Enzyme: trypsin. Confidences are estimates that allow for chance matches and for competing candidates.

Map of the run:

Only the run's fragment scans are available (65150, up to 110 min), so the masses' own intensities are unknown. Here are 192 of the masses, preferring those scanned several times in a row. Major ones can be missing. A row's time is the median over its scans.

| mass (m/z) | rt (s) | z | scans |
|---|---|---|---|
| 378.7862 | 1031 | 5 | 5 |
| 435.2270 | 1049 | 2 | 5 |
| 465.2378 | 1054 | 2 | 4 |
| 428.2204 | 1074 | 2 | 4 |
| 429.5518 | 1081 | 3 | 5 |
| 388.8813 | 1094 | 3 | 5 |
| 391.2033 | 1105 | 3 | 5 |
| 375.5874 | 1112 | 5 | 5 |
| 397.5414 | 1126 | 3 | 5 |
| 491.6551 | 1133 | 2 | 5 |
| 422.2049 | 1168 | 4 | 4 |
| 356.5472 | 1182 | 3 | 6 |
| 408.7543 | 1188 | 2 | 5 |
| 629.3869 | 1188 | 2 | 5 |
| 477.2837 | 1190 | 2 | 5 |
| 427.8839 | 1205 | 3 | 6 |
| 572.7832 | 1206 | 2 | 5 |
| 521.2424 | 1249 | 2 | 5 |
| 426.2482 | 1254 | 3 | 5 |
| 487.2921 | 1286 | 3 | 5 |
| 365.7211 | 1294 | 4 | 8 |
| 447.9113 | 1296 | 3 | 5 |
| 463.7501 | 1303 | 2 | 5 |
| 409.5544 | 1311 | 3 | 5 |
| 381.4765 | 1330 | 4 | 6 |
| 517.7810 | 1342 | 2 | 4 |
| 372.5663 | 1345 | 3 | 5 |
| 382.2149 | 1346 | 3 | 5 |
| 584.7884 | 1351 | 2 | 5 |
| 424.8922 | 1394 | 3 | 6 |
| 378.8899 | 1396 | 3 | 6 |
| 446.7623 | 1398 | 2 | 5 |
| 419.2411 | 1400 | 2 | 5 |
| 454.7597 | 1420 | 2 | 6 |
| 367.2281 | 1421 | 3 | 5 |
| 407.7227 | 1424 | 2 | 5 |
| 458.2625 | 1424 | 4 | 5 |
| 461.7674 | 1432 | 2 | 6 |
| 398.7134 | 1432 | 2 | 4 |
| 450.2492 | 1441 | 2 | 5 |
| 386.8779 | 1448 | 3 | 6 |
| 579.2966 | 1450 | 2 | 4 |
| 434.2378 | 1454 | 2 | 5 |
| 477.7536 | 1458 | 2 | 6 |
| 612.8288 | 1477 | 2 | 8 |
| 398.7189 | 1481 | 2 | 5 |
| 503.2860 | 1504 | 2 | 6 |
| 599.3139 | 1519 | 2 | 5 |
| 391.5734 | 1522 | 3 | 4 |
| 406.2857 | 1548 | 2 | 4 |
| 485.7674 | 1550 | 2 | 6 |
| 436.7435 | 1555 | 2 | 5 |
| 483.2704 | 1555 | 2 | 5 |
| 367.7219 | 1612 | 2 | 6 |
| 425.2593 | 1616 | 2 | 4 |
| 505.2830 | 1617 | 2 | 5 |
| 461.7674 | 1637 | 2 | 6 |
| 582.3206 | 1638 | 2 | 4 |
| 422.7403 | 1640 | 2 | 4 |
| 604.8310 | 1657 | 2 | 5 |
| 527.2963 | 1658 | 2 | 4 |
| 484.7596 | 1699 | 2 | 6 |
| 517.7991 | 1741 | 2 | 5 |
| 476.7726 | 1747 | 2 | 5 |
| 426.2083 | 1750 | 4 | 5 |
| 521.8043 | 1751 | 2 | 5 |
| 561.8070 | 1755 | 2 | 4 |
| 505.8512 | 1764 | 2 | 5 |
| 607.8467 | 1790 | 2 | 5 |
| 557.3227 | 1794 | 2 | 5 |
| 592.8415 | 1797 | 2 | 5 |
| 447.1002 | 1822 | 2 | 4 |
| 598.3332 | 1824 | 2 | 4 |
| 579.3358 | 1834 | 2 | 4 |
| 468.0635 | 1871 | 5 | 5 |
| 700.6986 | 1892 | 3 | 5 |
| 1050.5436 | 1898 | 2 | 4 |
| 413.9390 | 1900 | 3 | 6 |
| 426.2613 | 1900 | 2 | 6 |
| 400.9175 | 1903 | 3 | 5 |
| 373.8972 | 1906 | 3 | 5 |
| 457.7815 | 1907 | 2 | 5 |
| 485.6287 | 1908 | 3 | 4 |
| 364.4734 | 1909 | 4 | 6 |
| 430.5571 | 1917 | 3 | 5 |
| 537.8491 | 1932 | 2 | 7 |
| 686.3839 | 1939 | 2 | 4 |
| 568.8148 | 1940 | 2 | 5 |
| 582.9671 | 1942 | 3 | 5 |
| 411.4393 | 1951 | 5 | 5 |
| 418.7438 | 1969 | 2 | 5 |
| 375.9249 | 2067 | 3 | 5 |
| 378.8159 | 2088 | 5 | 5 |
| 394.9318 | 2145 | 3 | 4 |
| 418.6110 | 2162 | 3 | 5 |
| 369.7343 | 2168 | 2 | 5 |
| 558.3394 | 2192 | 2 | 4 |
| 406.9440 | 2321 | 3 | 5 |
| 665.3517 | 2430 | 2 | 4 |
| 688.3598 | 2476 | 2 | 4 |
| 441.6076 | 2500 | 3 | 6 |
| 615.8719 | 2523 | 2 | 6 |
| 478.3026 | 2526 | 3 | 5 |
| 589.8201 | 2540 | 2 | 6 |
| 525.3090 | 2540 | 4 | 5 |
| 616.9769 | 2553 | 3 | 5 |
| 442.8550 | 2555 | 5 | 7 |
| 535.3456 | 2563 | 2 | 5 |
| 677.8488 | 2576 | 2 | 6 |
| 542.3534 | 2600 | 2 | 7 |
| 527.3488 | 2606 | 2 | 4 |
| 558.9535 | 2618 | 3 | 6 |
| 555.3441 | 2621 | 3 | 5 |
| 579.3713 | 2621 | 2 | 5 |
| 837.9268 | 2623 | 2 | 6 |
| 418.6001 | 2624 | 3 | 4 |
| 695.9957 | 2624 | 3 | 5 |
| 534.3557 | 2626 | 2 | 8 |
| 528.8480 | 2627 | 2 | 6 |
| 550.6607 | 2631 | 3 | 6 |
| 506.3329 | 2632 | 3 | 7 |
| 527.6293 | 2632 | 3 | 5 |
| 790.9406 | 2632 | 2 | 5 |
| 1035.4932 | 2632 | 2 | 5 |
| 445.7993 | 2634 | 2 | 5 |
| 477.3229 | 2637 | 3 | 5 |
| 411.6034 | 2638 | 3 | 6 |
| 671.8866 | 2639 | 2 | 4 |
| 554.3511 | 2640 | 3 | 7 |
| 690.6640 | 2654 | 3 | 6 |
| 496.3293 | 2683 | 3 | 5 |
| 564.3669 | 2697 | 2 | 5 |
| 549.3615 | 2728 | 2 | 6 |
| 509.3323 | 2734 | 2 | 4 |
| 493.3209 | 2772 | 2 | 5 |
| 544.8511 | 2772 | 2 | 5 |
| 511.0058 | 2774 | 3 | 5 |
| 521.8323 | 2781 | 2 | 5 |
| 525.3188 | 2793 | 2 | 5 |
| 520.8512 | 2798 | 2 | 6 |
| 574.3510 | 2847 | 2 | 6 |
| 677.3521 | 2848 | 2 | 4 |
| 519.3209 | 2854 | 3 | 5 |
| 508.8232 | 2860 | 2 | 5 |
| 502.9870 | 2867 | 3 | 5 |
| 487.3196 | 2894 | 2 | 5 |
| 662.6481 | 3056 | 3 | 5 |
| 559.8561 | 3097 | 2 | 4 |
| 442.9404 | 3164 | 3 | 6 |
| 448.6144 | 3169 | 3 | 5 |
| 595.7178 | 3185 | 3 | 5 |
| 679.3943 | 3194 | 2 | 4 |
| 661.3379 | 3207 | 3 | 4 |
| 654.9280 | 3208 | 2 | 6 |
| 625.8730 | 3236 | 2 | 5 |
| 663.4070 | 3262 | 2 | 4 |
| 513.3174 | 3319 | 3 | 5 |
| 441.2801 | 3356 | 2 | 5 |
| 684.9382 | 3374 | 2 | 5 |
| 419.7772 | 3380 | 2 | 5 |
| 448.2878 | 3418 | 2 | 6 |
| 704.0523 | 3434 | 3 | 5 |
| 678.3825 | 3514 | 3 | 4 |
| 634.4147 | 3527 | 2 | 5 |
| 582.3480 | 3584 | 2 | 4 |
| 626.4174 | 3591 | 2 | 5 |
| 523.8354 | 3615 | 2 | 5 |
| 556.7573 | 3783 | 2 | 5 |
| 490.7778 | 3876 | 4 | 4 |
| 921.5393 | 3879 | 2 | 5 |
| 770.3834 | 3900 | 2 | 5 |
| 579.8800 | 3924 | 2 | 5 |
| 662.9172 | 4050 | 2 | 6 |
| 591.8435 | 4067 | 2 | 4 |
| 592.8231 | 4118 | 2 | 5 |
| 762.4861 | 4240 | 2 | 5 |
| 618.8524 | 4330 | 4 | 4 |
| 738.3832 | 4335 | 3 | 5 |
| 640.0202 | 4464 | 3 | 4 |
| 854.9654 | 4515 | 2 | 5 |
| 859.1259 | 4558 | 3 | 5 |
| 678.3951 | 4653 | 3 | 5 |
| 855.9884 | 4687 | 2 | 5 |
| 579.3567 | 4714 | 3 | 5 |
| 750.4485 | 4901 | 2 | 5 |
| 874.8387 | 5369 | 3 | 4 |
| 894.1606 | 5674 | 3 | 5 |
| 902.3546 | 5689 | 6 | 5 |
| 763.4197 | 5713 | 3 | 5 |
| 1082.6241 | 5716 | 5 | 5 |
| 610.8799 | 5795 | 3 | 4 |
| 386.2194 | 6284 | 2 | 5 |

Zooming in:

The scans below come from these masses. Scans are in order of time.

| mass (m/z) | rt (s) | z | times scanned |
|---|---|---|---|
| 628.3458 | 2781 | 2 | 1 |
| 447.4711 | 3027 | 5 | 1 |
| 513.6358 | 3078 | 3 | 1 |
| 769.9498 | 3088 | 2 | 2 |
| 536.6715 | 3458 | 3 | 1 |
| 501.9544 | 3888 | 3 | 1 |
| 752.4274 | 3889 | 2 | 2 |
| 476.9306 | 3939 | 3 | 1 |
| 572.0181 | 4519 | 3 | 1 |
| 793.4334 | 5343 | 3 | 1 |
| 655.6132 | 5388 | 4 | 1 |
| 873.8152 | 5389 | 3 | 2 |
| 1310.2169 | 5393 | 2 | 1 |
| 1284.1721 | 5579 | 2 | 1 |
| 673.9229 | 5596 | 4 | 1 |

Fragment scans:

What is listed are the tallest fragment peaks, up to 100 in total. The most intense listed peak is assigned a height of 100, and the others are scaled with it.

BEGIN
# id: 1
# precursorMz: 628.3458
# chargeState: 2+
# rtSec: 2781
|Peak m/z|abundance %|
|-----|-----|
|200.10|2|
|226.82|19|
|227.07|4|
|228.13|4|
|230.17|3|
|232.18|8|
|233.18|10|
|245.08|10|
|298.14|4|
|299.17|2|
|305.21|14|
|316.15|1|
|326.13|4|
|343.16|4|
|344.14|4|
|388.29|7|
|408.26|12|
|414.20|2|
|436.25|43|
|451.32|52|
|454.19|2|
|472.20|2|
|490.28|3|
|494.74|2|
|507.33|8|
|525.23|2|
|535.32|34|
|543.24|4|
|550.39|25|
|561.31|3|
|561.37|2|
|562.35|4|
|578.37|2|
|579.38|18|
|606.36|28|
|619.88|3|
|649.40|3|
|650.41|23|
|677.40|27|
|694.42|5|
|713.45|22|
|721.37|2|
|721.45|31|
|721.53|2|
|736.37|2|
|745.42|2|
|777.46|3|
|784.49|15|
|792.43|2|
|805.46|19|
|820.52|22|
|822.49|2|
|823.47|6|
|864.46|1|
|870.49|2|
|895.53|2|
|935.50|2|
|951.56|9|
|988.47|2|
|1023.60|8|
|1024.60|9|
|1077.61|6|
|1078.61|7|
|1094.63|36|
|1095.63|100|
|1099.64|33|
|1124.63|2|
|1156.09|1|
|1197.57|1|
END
Ion assignments:
mz,ion
451.32,y1 +K[+304.2071]
550.39,y2 +V
713.45,y3 +Y
784.49,y4 +A
245.08,b2 +ED
344.14,b3 +V
472.20,b4 +Q
543.24,b5 +A
227.07,b2-H2O
326.13,b3-H2O
454.19,b4-H2O
525.23,b5-H2O
316.15,a3
305.21,intact tag
Top candidate: EDVQAYVK[+304.2071]
Match probability: 0.99

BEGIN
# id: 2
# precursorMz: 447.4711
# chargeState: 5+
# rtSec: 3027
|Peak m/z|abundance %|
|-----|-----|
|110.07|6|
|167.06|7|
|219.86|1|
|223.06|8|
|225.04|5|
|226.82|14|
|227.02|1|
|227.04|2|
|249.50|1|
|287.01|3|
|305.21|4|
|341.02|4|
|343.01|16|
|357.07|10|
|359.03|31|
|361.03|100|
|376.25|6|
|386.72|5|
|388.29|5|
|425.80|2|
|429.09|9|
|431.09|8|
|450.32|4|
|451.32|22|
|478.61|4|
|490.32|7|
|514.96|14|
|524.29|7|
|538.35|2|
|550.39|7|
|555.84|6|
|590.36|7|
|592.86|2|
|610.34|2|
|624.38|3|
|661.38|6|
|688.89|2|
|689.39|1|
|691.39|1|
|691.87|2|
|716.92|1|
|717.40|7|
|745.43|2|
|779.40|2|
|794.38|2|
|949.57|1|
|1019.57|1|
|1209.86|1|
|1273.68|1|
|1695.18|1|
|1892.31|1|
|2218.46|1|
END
Ion assignments:
mz,ion
451.32,y1 +K[+304.2071]
550.39,y2 +V
425.80,b2++ +[+304.2071]-K[+304.2071]L
490.32,b3++ +E
555.84,b4++ +M
624.38,b5++ +H
688.89,b6++ +Q[+0.9840]
717.40,b7++ +G
478.61,b7+++
524.29,b8+++ +H
110.07,Imm-H
305.21,intact tag
Top candidate: [+304.2071]-K[+304.2071]LEMHQ[+0.9840]GHLVK[+304.2071]
Match probability: 0.98

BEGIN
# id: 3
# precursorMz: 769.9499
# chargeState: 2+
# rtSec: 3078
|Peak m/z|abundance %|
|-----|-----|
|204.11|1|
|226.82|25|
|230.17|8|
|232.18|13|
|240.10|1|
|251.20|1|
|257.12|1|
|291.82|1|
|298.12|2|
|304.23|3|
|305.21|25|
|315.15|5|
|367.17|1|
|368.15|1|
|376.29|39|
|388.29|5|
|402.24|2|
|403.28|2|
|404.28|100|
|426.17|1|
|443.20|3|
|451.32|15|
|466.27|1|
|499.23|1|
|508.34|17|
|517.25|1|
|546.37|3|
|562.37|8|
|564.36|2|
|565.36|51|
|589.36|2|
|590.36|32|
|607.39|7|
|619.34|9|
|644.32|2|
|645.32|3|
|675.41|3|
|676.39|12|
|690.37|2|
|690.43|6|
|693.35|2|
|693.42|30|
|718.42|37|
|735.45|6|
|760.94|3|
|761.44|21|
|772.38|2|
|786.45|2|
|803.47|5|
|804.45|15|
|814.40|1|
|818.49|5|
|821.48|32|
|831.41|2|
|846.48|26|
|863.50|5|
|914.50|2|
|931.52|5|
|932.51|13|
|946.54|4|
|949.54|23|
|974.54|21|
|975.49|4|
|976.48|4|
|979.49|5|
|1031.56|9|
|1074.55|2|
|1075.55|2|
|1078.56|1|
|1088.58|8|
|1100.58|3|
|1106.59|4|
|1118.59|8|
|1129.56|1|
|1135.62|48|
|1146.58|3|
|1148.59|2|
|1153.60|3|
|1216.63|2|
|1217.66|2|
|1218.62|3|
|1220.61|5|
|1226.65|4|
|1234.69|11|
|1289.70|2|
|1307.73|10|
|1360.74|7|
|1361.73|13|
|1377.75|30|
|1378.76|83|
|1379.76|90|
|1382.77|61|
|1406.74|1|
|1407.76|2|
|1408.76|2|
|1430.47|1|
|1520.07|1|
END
Ion assignments:
mz,ion
451.32,y1 +K[+304.2071]
508.34,y2 +G
565.36,y3 +G
693.42,y4 +Q
821.48,y5 +Q
949.54,y6 +Q
1135.62,y7 +W
404.28,b1 +[+304.2071]-V
590.36,b2 +W
718.42,b3 +Q
846.48,b4 +Q
974.54,b5 +Q
1031.56,b6 +G
1088.58,b7 +G
675.41,y4-H2O
676.39,y4-NH3
804.45,y5-NH3
932.51,y6-NH3
1118.59,y7-NH3
376.29,a1
562.37,a2
690.43,a3
946.54,a5
760.94,prec-H2O++
761.44,prec-NH3++
257.12,int. QQ
315.15,int. WQ
443.20,int. WQQ
305.21,intact tag
Top candidate: [+304.2071]-VWQQQGGK[+304.2071]
Match probability: 0.99

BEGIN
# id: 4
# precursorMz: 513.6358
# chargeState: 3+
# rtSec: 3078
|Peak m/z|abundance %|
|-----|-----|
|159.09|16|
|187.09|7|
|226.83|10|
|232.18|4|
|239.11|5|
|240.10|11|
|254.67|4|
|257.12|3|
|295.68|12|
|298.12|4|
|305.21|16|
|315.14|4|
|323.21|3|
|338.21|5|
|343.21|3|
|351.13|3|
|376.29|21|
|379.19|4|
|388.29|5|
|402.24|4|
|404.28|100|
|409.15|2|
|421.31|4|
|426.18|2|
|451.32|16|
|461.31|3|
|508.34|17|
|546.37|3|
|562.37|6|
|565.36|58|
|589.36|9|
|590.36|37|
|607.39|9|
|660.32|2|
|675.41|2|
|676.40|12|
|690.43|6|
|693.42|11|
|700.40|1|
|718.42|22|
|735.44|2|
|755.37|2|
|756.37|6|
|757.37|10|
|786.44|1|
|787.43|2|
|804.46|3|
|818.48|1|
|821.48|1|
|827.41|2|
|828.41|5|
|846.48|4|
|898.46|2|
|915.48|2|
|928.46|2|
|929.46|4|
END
The same neutral mass as scan 3, at another charge and at about the same time. The peaks in common include scan 3's b2, b3, b4, y1, y2, y3, y4 and y5.
Ion assignments:
mz,ion
451.32,y1 +K[+304.2071]
508.34,y2 +G
254.67,y2++
565.36,y3 +G
693.42,y4 +Q
821.48,y5 +Q
404.28,b1 +[+304.2071]-V
590.36,b2 +W
718.42,b3 +Q
846.48,b4 +Q
675.41,y4-H2O
676.40,y4-NH3
804.46,y5-NH3
376.29,a1
562.37,a2
690.43,a3
818.48,a4
257.12,int. QQ
315.14,int. WQ
159.09,Imm-W
305.21,intact tag
Top candidate: [+304.2071]-VWQQQGGK[+304.2071]
Match probability: 0.99

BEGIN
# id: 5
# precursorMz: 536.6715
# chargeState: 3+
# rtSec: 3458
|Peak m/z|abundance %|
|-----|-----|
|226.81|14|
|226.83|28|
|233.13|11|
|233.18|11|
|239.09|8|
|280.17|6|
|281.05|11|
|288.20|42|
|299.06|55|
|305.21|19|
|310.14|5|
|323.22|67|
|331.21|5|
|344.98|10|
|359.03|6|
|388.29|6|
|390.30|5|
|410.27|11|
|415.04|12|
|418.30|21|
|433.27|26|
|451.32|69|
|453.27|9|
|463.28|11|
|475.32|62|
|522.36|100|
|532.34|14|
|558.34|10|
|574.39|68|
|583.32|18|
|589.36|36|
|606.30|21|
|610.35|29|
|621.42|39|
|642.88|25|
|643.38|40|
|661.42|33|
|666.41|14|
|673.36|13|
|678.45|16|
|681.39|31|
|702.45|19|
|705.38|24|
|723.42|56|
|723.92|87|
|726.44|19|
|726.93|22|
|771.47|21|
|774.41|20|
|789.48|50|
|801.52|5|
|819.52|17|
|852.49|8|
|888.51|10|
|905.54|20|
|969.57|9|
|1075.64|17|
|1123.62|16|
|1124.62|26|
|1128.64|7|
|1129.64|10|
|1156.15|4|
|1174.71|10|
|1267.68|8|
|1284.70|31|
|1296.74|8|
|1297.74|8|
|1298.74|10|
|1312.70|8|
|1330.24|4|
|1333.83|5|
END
Ion assignments:
mz,ion
451.32,y1 +K[+304.2071]
522.36,y2 +A
621.42,y3 +V
819.52,y5 +PT
410.27,y5++
418.30,b1 +[+304.2071]-L
475.32,b2 +G
574.39,b3 +V
661.42,b4 +S
789.48,b5 +Q
801.52,y5-H2O
558.34,y8-H2O++
771.47,b5-H2O
969.57,b7-H2O
390.30,a1
305.21,intact tag
Top candidate: [+304.2071]-LGVSQPTVAK[+304.2071]
Match probability: 0.99

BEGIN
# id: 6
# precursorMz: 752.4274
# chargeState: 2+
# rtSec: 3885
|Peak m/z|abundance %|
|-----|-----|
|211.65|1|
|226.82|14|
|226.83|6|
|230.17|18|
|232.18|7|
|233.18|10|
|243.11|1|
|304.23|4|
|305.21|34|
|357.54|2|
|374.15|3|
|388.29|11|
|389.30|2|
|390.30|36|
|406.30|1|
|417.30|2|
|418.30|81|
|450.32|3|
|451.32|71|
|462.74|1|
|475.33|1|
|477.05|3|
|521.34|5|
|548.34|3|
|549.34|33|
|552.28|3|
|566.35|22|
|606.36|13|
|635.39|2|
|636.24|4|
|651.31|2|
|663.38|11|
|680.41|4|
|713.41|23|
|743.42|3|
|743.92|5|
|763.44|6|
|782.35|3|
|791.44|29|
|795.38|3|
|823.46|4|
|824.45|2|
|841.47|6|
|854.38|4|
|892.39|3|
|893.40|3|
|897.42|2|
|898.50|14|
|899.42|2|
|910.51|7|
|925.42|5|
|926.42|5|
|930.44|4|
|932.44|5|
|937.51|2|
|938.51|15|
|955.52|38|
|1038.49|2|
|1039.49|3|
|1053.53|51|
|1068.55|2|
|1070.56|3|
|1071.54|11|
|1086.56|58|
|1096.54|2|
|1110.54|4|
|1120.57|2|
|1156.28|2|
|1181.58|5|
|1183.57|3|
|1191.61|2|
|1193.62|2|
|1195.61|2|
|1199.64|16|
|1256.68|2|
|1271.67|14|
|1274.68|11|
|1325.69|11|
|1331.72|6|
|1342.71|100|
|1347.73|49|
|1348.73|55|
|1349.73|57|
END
Ion assignments:
mz,ion
451.32,y1 +K[+304.2071]
566.35,y2 +D
713.41,y3 +F
841.47,y4 +Q
898.50,y5 +G
955.52,y6 +G
1086.56,y7 +M
418.30,b1 +[+304.2071]-I
549.34,b2 +M
606.36,b3 +G
663.38,b4 +G
791.44,b5 +Q
938.51,b6 +F
1053.53,b7 +D
548.34,y2-H2O
823.46,y4-H2O
824.45,y4-NH3
937.51,y6-H2O
1068.55,y7-H2O
390.30,a1
521.34,a2
635.39,a4
763.44,a5
910.51,a6
743.42,prec-H2O++
743.92,prec-NH3++
243.11,int. GGQ
374.15,int. MGGQ
305.21,intact tag
Top candidate: [+304.2071]-IMGGQFDK[+304.2071]
Match probability: 0.99

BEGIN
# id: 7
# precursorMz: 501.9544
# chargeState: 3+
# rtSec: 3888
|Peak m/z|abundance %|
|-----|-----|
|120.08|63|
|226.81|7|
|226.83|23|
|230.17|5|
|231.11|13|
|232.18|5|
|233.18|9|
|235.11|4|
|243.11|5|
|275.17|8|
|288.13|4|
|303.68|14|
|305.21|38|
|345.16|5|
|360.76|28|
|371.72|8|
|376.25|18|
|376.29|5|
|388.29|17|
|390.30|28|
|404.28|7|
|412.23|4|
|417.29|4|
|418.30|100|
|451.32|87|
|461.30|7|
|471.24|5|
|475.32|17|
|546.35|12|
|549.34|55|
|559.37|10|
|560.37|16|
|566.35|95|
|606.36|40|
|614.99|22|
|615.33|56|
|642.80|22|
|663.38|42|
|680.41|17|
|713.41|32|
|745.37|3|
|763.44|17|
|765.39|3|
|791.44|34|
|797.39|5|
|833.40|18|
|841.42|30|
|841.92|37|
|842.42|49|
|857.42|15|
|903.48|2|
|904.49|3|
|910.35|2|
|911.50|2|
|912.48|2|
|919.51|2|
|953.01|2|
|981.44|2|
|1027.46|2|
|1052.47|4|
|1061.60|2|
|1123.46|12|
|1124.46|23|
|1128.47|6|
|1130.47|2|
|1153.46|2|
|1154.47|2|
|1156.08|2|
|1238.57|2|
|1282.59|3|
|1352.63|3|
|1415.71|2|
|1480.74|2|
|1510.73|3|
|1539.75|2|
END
Same neutral mass as scan 6, in a different charge state and at about the same time. The peaks in common include scan 6's b1, b2, b3, b4, b5, y1, y2 and y3.
Ion assignments:
mz,ion
451.32,y1 +K[+304.2071]
566.35,y2 +D
713.41,y3 +F
418.30,b1 +[+304.2071]-I
549.34,b2 +M
606.36,b3 +G
663.38,b4 +G
791.44,b5 +Q
412.23,y4-H2O++
390.30,a1
763.44,a5
243.11,int. GGQ
120.08,Imm-F
305.21,intact tag
Top candidate: [+304.2071]-IMGGQFDK[+304.2071]
Match probability: 0.99

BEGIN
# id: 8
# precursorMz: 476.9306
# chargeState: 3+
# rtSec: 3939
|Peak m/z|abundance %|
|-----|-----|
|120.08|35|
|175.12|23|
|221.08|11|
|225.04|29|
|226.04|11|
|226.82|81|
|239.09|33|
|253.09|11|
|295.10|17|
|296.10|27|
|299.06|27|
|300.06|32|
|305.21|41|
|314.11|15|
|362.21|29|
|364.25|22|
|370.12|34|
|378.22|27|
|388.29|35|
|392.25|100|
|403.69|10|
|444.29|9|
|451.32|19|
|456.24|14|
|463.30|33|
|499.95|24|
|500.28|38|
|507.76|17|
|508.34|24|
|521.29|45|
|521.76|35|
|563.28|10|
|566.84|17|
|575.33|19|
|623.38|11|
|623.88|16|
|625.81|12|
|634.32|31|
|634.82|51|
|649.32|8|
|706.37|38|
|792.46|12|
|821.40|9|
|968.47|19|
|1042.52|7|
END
Ion assignments:
mz,ion
175.12,y1 +R
575.33,y5
706.37,y6 +M
821.40,y7 +D
968.47,y8 +F
362.21,b3++ +[+304.2071]-RFD
456.24,b5++ +MG
1042.52,b6 +M
521.76,b6++
120.08,Imm-F
305.21,intact tag
Top candidate: [+304.2071]-RFDMGMIVR
Match probability: 0.99

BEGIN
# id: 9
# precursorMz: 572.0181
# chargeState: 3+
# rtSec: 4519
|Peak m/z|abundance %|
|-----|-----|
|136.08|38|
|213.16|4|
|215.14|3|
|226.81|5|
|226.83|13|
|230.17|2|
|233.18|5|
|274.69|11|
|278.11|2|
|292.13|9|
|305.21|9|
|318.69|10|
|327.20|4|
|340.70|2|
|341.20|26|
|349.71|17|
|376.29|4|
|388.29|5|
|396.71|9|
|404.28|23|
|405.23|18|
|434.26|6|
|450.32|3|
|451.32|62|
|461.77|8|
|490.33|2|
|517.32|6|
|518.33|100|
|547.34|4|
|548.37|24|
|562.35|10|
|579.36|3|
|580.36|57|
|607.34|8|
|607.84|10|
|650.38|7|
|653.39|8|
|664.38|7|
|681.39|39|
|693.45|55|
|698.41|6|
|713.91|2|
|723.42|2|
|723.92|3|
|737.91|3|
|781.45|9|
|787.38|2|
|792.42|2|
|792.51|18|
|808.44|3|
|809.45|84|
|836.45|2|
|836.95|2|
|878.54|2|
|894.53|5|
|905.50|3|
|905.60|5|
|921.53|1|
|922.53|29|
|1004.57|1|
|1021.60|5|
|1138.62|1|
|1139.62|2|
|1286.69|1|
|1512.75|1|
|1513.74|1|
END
Ion assignments:
mz,ion
451.32,y1 +K[+304.2071]
580.36,y2 +E
693.45,y3 +L
792.51,y4 +V
905.60,y5 +L
404.28,b1 +[+304.2071]-V
518.33,b2 +N
681.39,b3 +Y
809.45,b4 +Q
922.53,b5 +L
1021.60,b6 +V
562.35,y2-H2O
792.42,b4-NH3
905.50,b5-NH3
1004.57,b6-NH3
376.29,a1
490.33,a2
653.39,a3
781.45,a4
894.53,a5
213.16,int. LV
278.11,int. NY
292.13,int. YQ
136.08,Imm-Y
305.21,intact tag
Top candidate: [+304.2071]-VNYQLVLEK[+304.2071]
Match probability: 0.99

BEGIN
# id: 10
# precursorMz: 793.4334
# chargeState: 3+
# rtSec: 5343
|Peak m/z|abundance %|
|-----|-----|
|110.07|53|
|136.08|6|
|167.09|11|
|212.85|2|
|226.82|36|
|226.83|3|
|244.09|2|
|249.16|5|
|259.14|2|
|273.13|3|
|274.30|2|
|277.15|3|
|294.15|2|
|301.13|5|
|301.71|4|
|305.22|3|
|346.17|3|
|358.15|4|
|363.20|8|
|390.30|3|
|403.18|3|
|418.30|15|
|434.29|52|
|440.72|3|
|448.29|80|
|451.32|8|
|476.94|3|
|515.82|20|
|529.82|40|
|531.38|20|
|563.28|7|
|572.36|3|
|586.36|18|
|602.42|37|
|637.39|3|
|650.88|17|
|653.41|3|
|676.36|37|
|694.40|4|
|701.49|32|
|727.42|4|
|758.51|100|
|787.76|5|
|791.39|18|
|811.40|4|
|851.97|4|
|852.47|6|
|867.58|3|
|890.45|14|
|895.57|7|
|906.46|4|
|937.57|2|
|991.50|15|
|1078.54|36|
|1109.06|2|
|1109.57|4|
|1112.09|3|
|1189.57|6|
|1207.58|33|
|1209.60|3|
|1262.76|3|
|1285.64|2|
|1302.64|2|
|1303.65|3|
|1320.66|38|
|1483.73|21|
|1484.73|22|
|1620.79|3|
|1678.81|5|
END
Ion assignments:
mz,ion
363.20,y3 +STR
563.28,y5 +AE
676.36,y6 +I
791.39,y7 +D
890.45,y8 +V
991.50,y9 +T
1078.54,y10 +S
1207.58,y11 +E
1320.66,y12 +L
1483.73,y13 +Y
1620.79,y14 +H
418.30,b1 +[+304.2071]-L
531.38,b2 +L
602.42,b3 +A
701.49,b4 +V
758.51,b5 +G
895.57,b6 +H
448.29,b6++
529.82,b7++ +Y
586.36,b8++ +L
650.88,b9++ +E
694.40,b10++ +S
851.97,b13++ +TVD
259.14,y2-NH3
346.17,y3-NH3
273.13,y5-H2O++
1189.57,y11-H2O
1302.64,y12-H2O
390.30,a1
867.58,a6
787.76,prec-NH3+++
249.16,int. YL-CO
277.15,int. YL
294.15,int. VGH
301.13,int. HY
358.15,int. GHY
403.18,int. STVD
110.07,Imm-H
136.08,Imm-Y
305.22,intact tag
852.47,b13++ isotope
1303.65,y12-H2O isotope
1484.73,y13 isotope
Top candidate: [+304.2071]-LLAVGHYLESTVDIAESTR
Match probability: 0.99

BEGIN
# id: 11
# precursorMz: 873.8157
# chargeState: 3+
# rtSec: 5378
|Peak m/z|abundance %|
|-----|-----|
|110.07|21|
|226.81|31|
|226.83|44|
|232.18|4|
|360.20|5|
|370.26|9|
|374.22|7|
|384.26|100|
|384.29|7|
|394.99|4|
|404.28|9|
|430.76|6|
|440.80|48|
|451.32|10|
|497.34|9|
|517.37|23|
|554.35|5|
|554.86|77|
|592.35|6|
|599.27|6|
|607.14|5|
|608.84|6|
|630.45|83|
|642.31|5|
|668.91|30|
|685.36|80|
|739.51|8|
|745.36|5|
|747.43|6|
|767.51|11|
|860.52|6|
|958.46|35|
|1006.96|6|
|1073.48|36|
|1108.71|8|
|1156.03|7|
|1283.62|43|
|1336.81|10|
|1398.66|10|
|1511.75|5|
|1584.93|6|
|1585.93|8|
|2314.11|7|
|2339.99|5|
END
Ion assignments:
mz,ion
360.20,y3 +NAR
685.36,y6 +PVE
958.46,y9 +GTD
1073.48,y10 +D
1283.62,y12 +PI
642.31,y12++
1398.66,y13 +D
404.28,b1 +[+304.2071]-V
517.37,b2 +L
630.45,b3 +L
767.51,b4 +H
384.26,b4++
440.80,b5++ +L
497.34,b6++ +I
1108.71,b7 +D
554.86,b7++
1336.81,b9 +ID
668.91,b9++
739.51,a4
599.27,int. PIDGTD
110.07,Imm-H
Top candidate: [+304.2071]-VLLHLIDIDPIDGTDPVENAR
Match probability: 0.99

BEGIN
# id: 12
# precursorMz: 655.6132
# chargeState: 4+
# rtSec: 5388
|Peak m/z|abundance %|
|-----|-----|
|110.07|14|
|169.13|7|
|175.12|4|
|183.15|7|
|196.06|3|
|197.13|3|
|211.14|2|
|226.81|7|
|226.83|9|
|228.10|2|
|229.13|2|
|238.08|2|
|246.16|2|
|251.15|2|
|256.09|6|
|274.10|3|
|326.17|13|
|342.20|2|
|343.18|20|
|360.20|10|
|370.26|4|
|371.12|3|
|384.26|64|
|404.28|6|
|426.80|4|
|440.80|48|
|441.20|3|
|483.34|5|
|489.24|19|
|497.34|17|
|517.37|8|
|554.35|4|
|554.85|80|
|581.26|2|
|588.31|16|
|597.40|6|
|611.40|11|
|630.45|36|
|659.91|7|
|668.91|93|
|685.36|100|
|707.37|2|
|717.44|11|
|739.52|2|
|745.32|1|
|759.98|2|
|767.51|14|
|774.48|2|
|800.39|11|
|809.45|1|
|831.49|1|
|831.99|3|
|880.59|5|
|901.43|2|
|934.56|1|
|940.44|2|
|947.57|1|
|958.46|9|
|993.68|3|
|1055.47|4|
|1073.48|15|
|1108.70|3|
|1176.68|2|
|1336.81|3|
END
The same neutral mass as scan 11, at another charge and at about the same time. The peaks in common include that scan's b7, b7++, b9, b9++, y3, y6, y9 and y10.
Ion assignments:
mz,ion
175.12,y1 +R
246.16,y2 +A
360.20,y3 +N
489.24,y4 +E
588.31,y5 +V
685.36,y6 +P
343.18,y6++
800.39,y7 +D
901.43,y8 +T
958.46,y9 +G
1073.48,y10 +D
404.28,b1 +[+304.2071]-V
517.37,b2 +L
630.45,b3 +L
767.51,b4 +H
384.26,b4++
880.59,b5 +L
440.80,b5++
993.68,b6 +I
497.34,b6++
1108.70,b7 +D
554.85,b7++
611.40,b8++ +I
1336.81,b9 +D
668.91,b9++
717.44,b10++ +P
831.49,b12++ +ID
229.13,y2-NH3
940.44,y9-H2O
1055.47,y10-H2O
659.91,b9-H2O++
739.52,a4
169.13,int. PV-CO
183.15,int. PI-CO
197.13,int. PV
211.14,int. PI
251.15,int. LH
256.09,int. DGT-H2O
274.10,int. DGT
326.17,int. IDP
342.20,int. LID
441.20,int. DIDP
110.07,Imm-H
831.99,b12++ isotope
Top candidate: [+304.2071]-VLLHLIDIDPIDGTDPVENAR
Match probability: 0.99

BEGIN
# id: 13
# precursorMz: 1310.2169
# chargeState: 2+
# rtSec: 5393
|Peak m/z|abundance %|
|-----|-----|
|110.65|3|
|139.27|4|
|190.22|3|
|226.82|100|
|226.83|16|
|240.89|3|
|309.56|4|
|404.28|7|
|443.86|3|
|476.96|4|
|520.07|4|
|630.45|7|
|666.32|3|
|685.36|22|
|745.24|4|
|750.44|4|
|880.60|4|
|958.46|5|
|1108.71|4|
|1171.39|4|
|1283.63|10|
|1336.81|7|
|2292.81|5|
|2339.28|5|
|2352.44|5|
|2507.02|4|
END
Same neutral mass as scan 12, in a different charge state and at about the same time. Shared peaks include scan 12's b1, b3, b5, b7, b9, y6 and y9.
Ion assignments:
mz,ion
685.36,y6
958.46,y9 +GTD
1283.63,y12 +PID
404.28,b1 +[+304.2071]-V
630.45,b3 +LL
880.60,b5 +HL
1108.71,b7 +ID
1336.81,b9 +ID
Top candidate: [+304.2071]-VLLHLIDIDPIDGTDPVENAR
Match probability: 0.90

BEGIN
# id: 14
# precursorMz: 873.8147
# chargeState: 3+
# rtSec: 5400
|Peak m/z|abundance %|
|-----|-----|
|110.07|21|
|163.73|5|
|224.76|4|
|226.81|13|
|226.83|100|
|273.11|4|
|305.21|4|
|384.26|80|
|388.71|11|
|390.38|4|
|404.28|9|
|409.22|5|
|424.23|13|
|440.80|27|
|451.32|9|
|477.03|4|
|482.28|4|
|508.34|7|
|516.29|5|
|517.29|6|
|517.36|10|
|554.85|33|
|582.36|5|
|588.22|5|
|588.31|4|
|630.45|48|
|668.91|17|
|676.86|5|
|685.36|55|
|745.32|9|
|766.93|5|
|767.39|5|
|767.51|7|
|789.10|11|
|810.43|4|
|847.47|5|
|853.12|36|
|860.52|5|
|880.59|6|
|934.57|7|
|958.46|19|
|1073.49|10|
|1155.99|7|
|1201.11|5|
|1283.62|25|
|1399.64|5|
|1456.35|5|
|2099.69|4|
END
The same neutral mass as scan 12, at another charge and at about the same time. Shared peaks include scan 12's b5, b5++, b7++, b9++, y5, y6, y9 and y10.
Ion assignments:
mz,ion
588.31,y5
685.36,y6 +P
958.46,y9 +GTD
1073.49,y10 +D
1283.62,y12 +PI
404.28,b1 +[+304.2071]-V
517.36,b2 +L
630.45,b3 +L
767.51,b4 +H
384.26,b4++
880.59,b5 +L
440.80,b5++
554.85,b7++ +ID
668.91,b9++ +ID
110.07,Imm-H
305.21,intact tag
Top candidate: [+304.2071]-VLLHLIDIDPIDGTDPVENAR
Match probability: 0.99

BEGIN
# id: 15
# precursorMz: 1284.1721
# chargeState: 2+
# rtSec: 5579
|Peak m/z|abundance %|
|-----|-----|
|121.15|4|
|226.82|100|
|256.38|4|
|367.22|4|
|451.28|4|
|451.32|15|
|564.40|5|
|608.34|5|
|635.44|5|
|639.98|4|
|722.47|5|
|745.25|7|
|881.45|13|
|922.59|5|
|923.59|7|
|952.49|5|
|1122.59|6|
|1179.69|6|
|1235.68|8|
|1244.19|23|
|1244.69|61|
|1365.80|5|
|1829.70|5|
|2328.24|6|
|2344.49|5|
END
Ion assignments: -
Top candidate: no reliable match

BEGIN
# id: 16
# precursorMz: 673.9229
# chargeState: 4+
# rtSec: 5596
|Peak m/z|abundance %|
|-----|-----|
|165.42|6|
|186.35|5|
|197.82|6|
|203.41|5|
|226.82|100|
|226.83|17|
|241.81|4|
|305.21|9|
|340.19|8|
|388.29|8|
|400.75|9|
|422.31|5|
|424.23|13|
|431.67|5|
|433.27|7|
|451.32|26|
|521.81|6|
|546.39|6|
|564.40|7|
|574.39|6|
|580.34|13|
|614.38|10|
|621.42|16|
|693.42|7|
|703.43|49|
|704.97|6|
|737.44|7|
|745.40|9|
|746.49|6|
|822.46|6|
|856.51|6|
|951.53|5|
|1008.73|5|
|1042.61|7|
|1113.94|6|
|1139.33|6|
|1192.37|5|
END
Ion assignments:
mz,ion
451.32,y1 +K[+304.2071]
564.40,y2 +L
621.42,y3 +G
704.97,y7++
574.39,b3 +[+304.2071]-GLV
703.43,b4 +E
1042.61,b7 +PLE
546.39,a3
340.19,int. EPL
305.21,intact tag
Top candidate: [+304.2071]-GLVEPLELELK[+304.2071]ELGLK[+304.2071]
Match probability: 0.90

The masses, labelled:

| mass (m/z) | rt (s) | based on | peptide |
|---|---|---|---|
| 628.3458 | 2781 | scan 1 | EDVQAYVK[+304.2071] |
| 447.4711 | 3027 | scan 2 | [+304.2071]-K[+304.2071]LEMHQ[+0.9840]GHLVK[+304.2071] |
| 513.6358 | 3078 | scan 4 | [+304.2071]-VWQQQGGK[+304.2071] |
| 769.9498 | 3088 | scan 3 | [+304.2071]-VWQQQGGK[+304.2071] |
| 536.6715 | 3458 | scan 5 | [+304.2071]-LGVSQPTVAK[+304.2071] |
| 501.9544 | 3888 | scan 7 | [+304.2071]-IMGGQFDK[+304.2071] |
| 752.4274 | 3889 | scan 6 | [+304.2071]-IMGGQFDK[+304.2071] |
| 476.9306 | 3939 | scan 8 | [+304.2071]-RFDMGMIVR |
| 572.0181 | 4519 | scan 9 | [+304.2071]-VNYQLVLEK[+304.2071] |
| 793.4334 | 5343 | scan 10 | [+304.2071]-LLAVGHYLESTVDIAESTR |
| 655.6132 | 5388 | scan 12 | [+304.2071]-VLLHLIDIDPIDGTDPVENAR |
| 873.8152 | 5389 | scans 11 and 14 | [+304.2071]-VLLHLIDIDPIDGTDPVENAR |
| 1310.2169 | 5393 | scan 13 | [+304.2071]-VLLHLIDIDPIDGTDPVENAR |
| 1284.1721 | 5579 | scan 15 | no label |
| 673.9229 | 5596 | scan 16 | [+304.2071]-GLVEPLELELK[+304.2071]ELGLK[+304.2071] |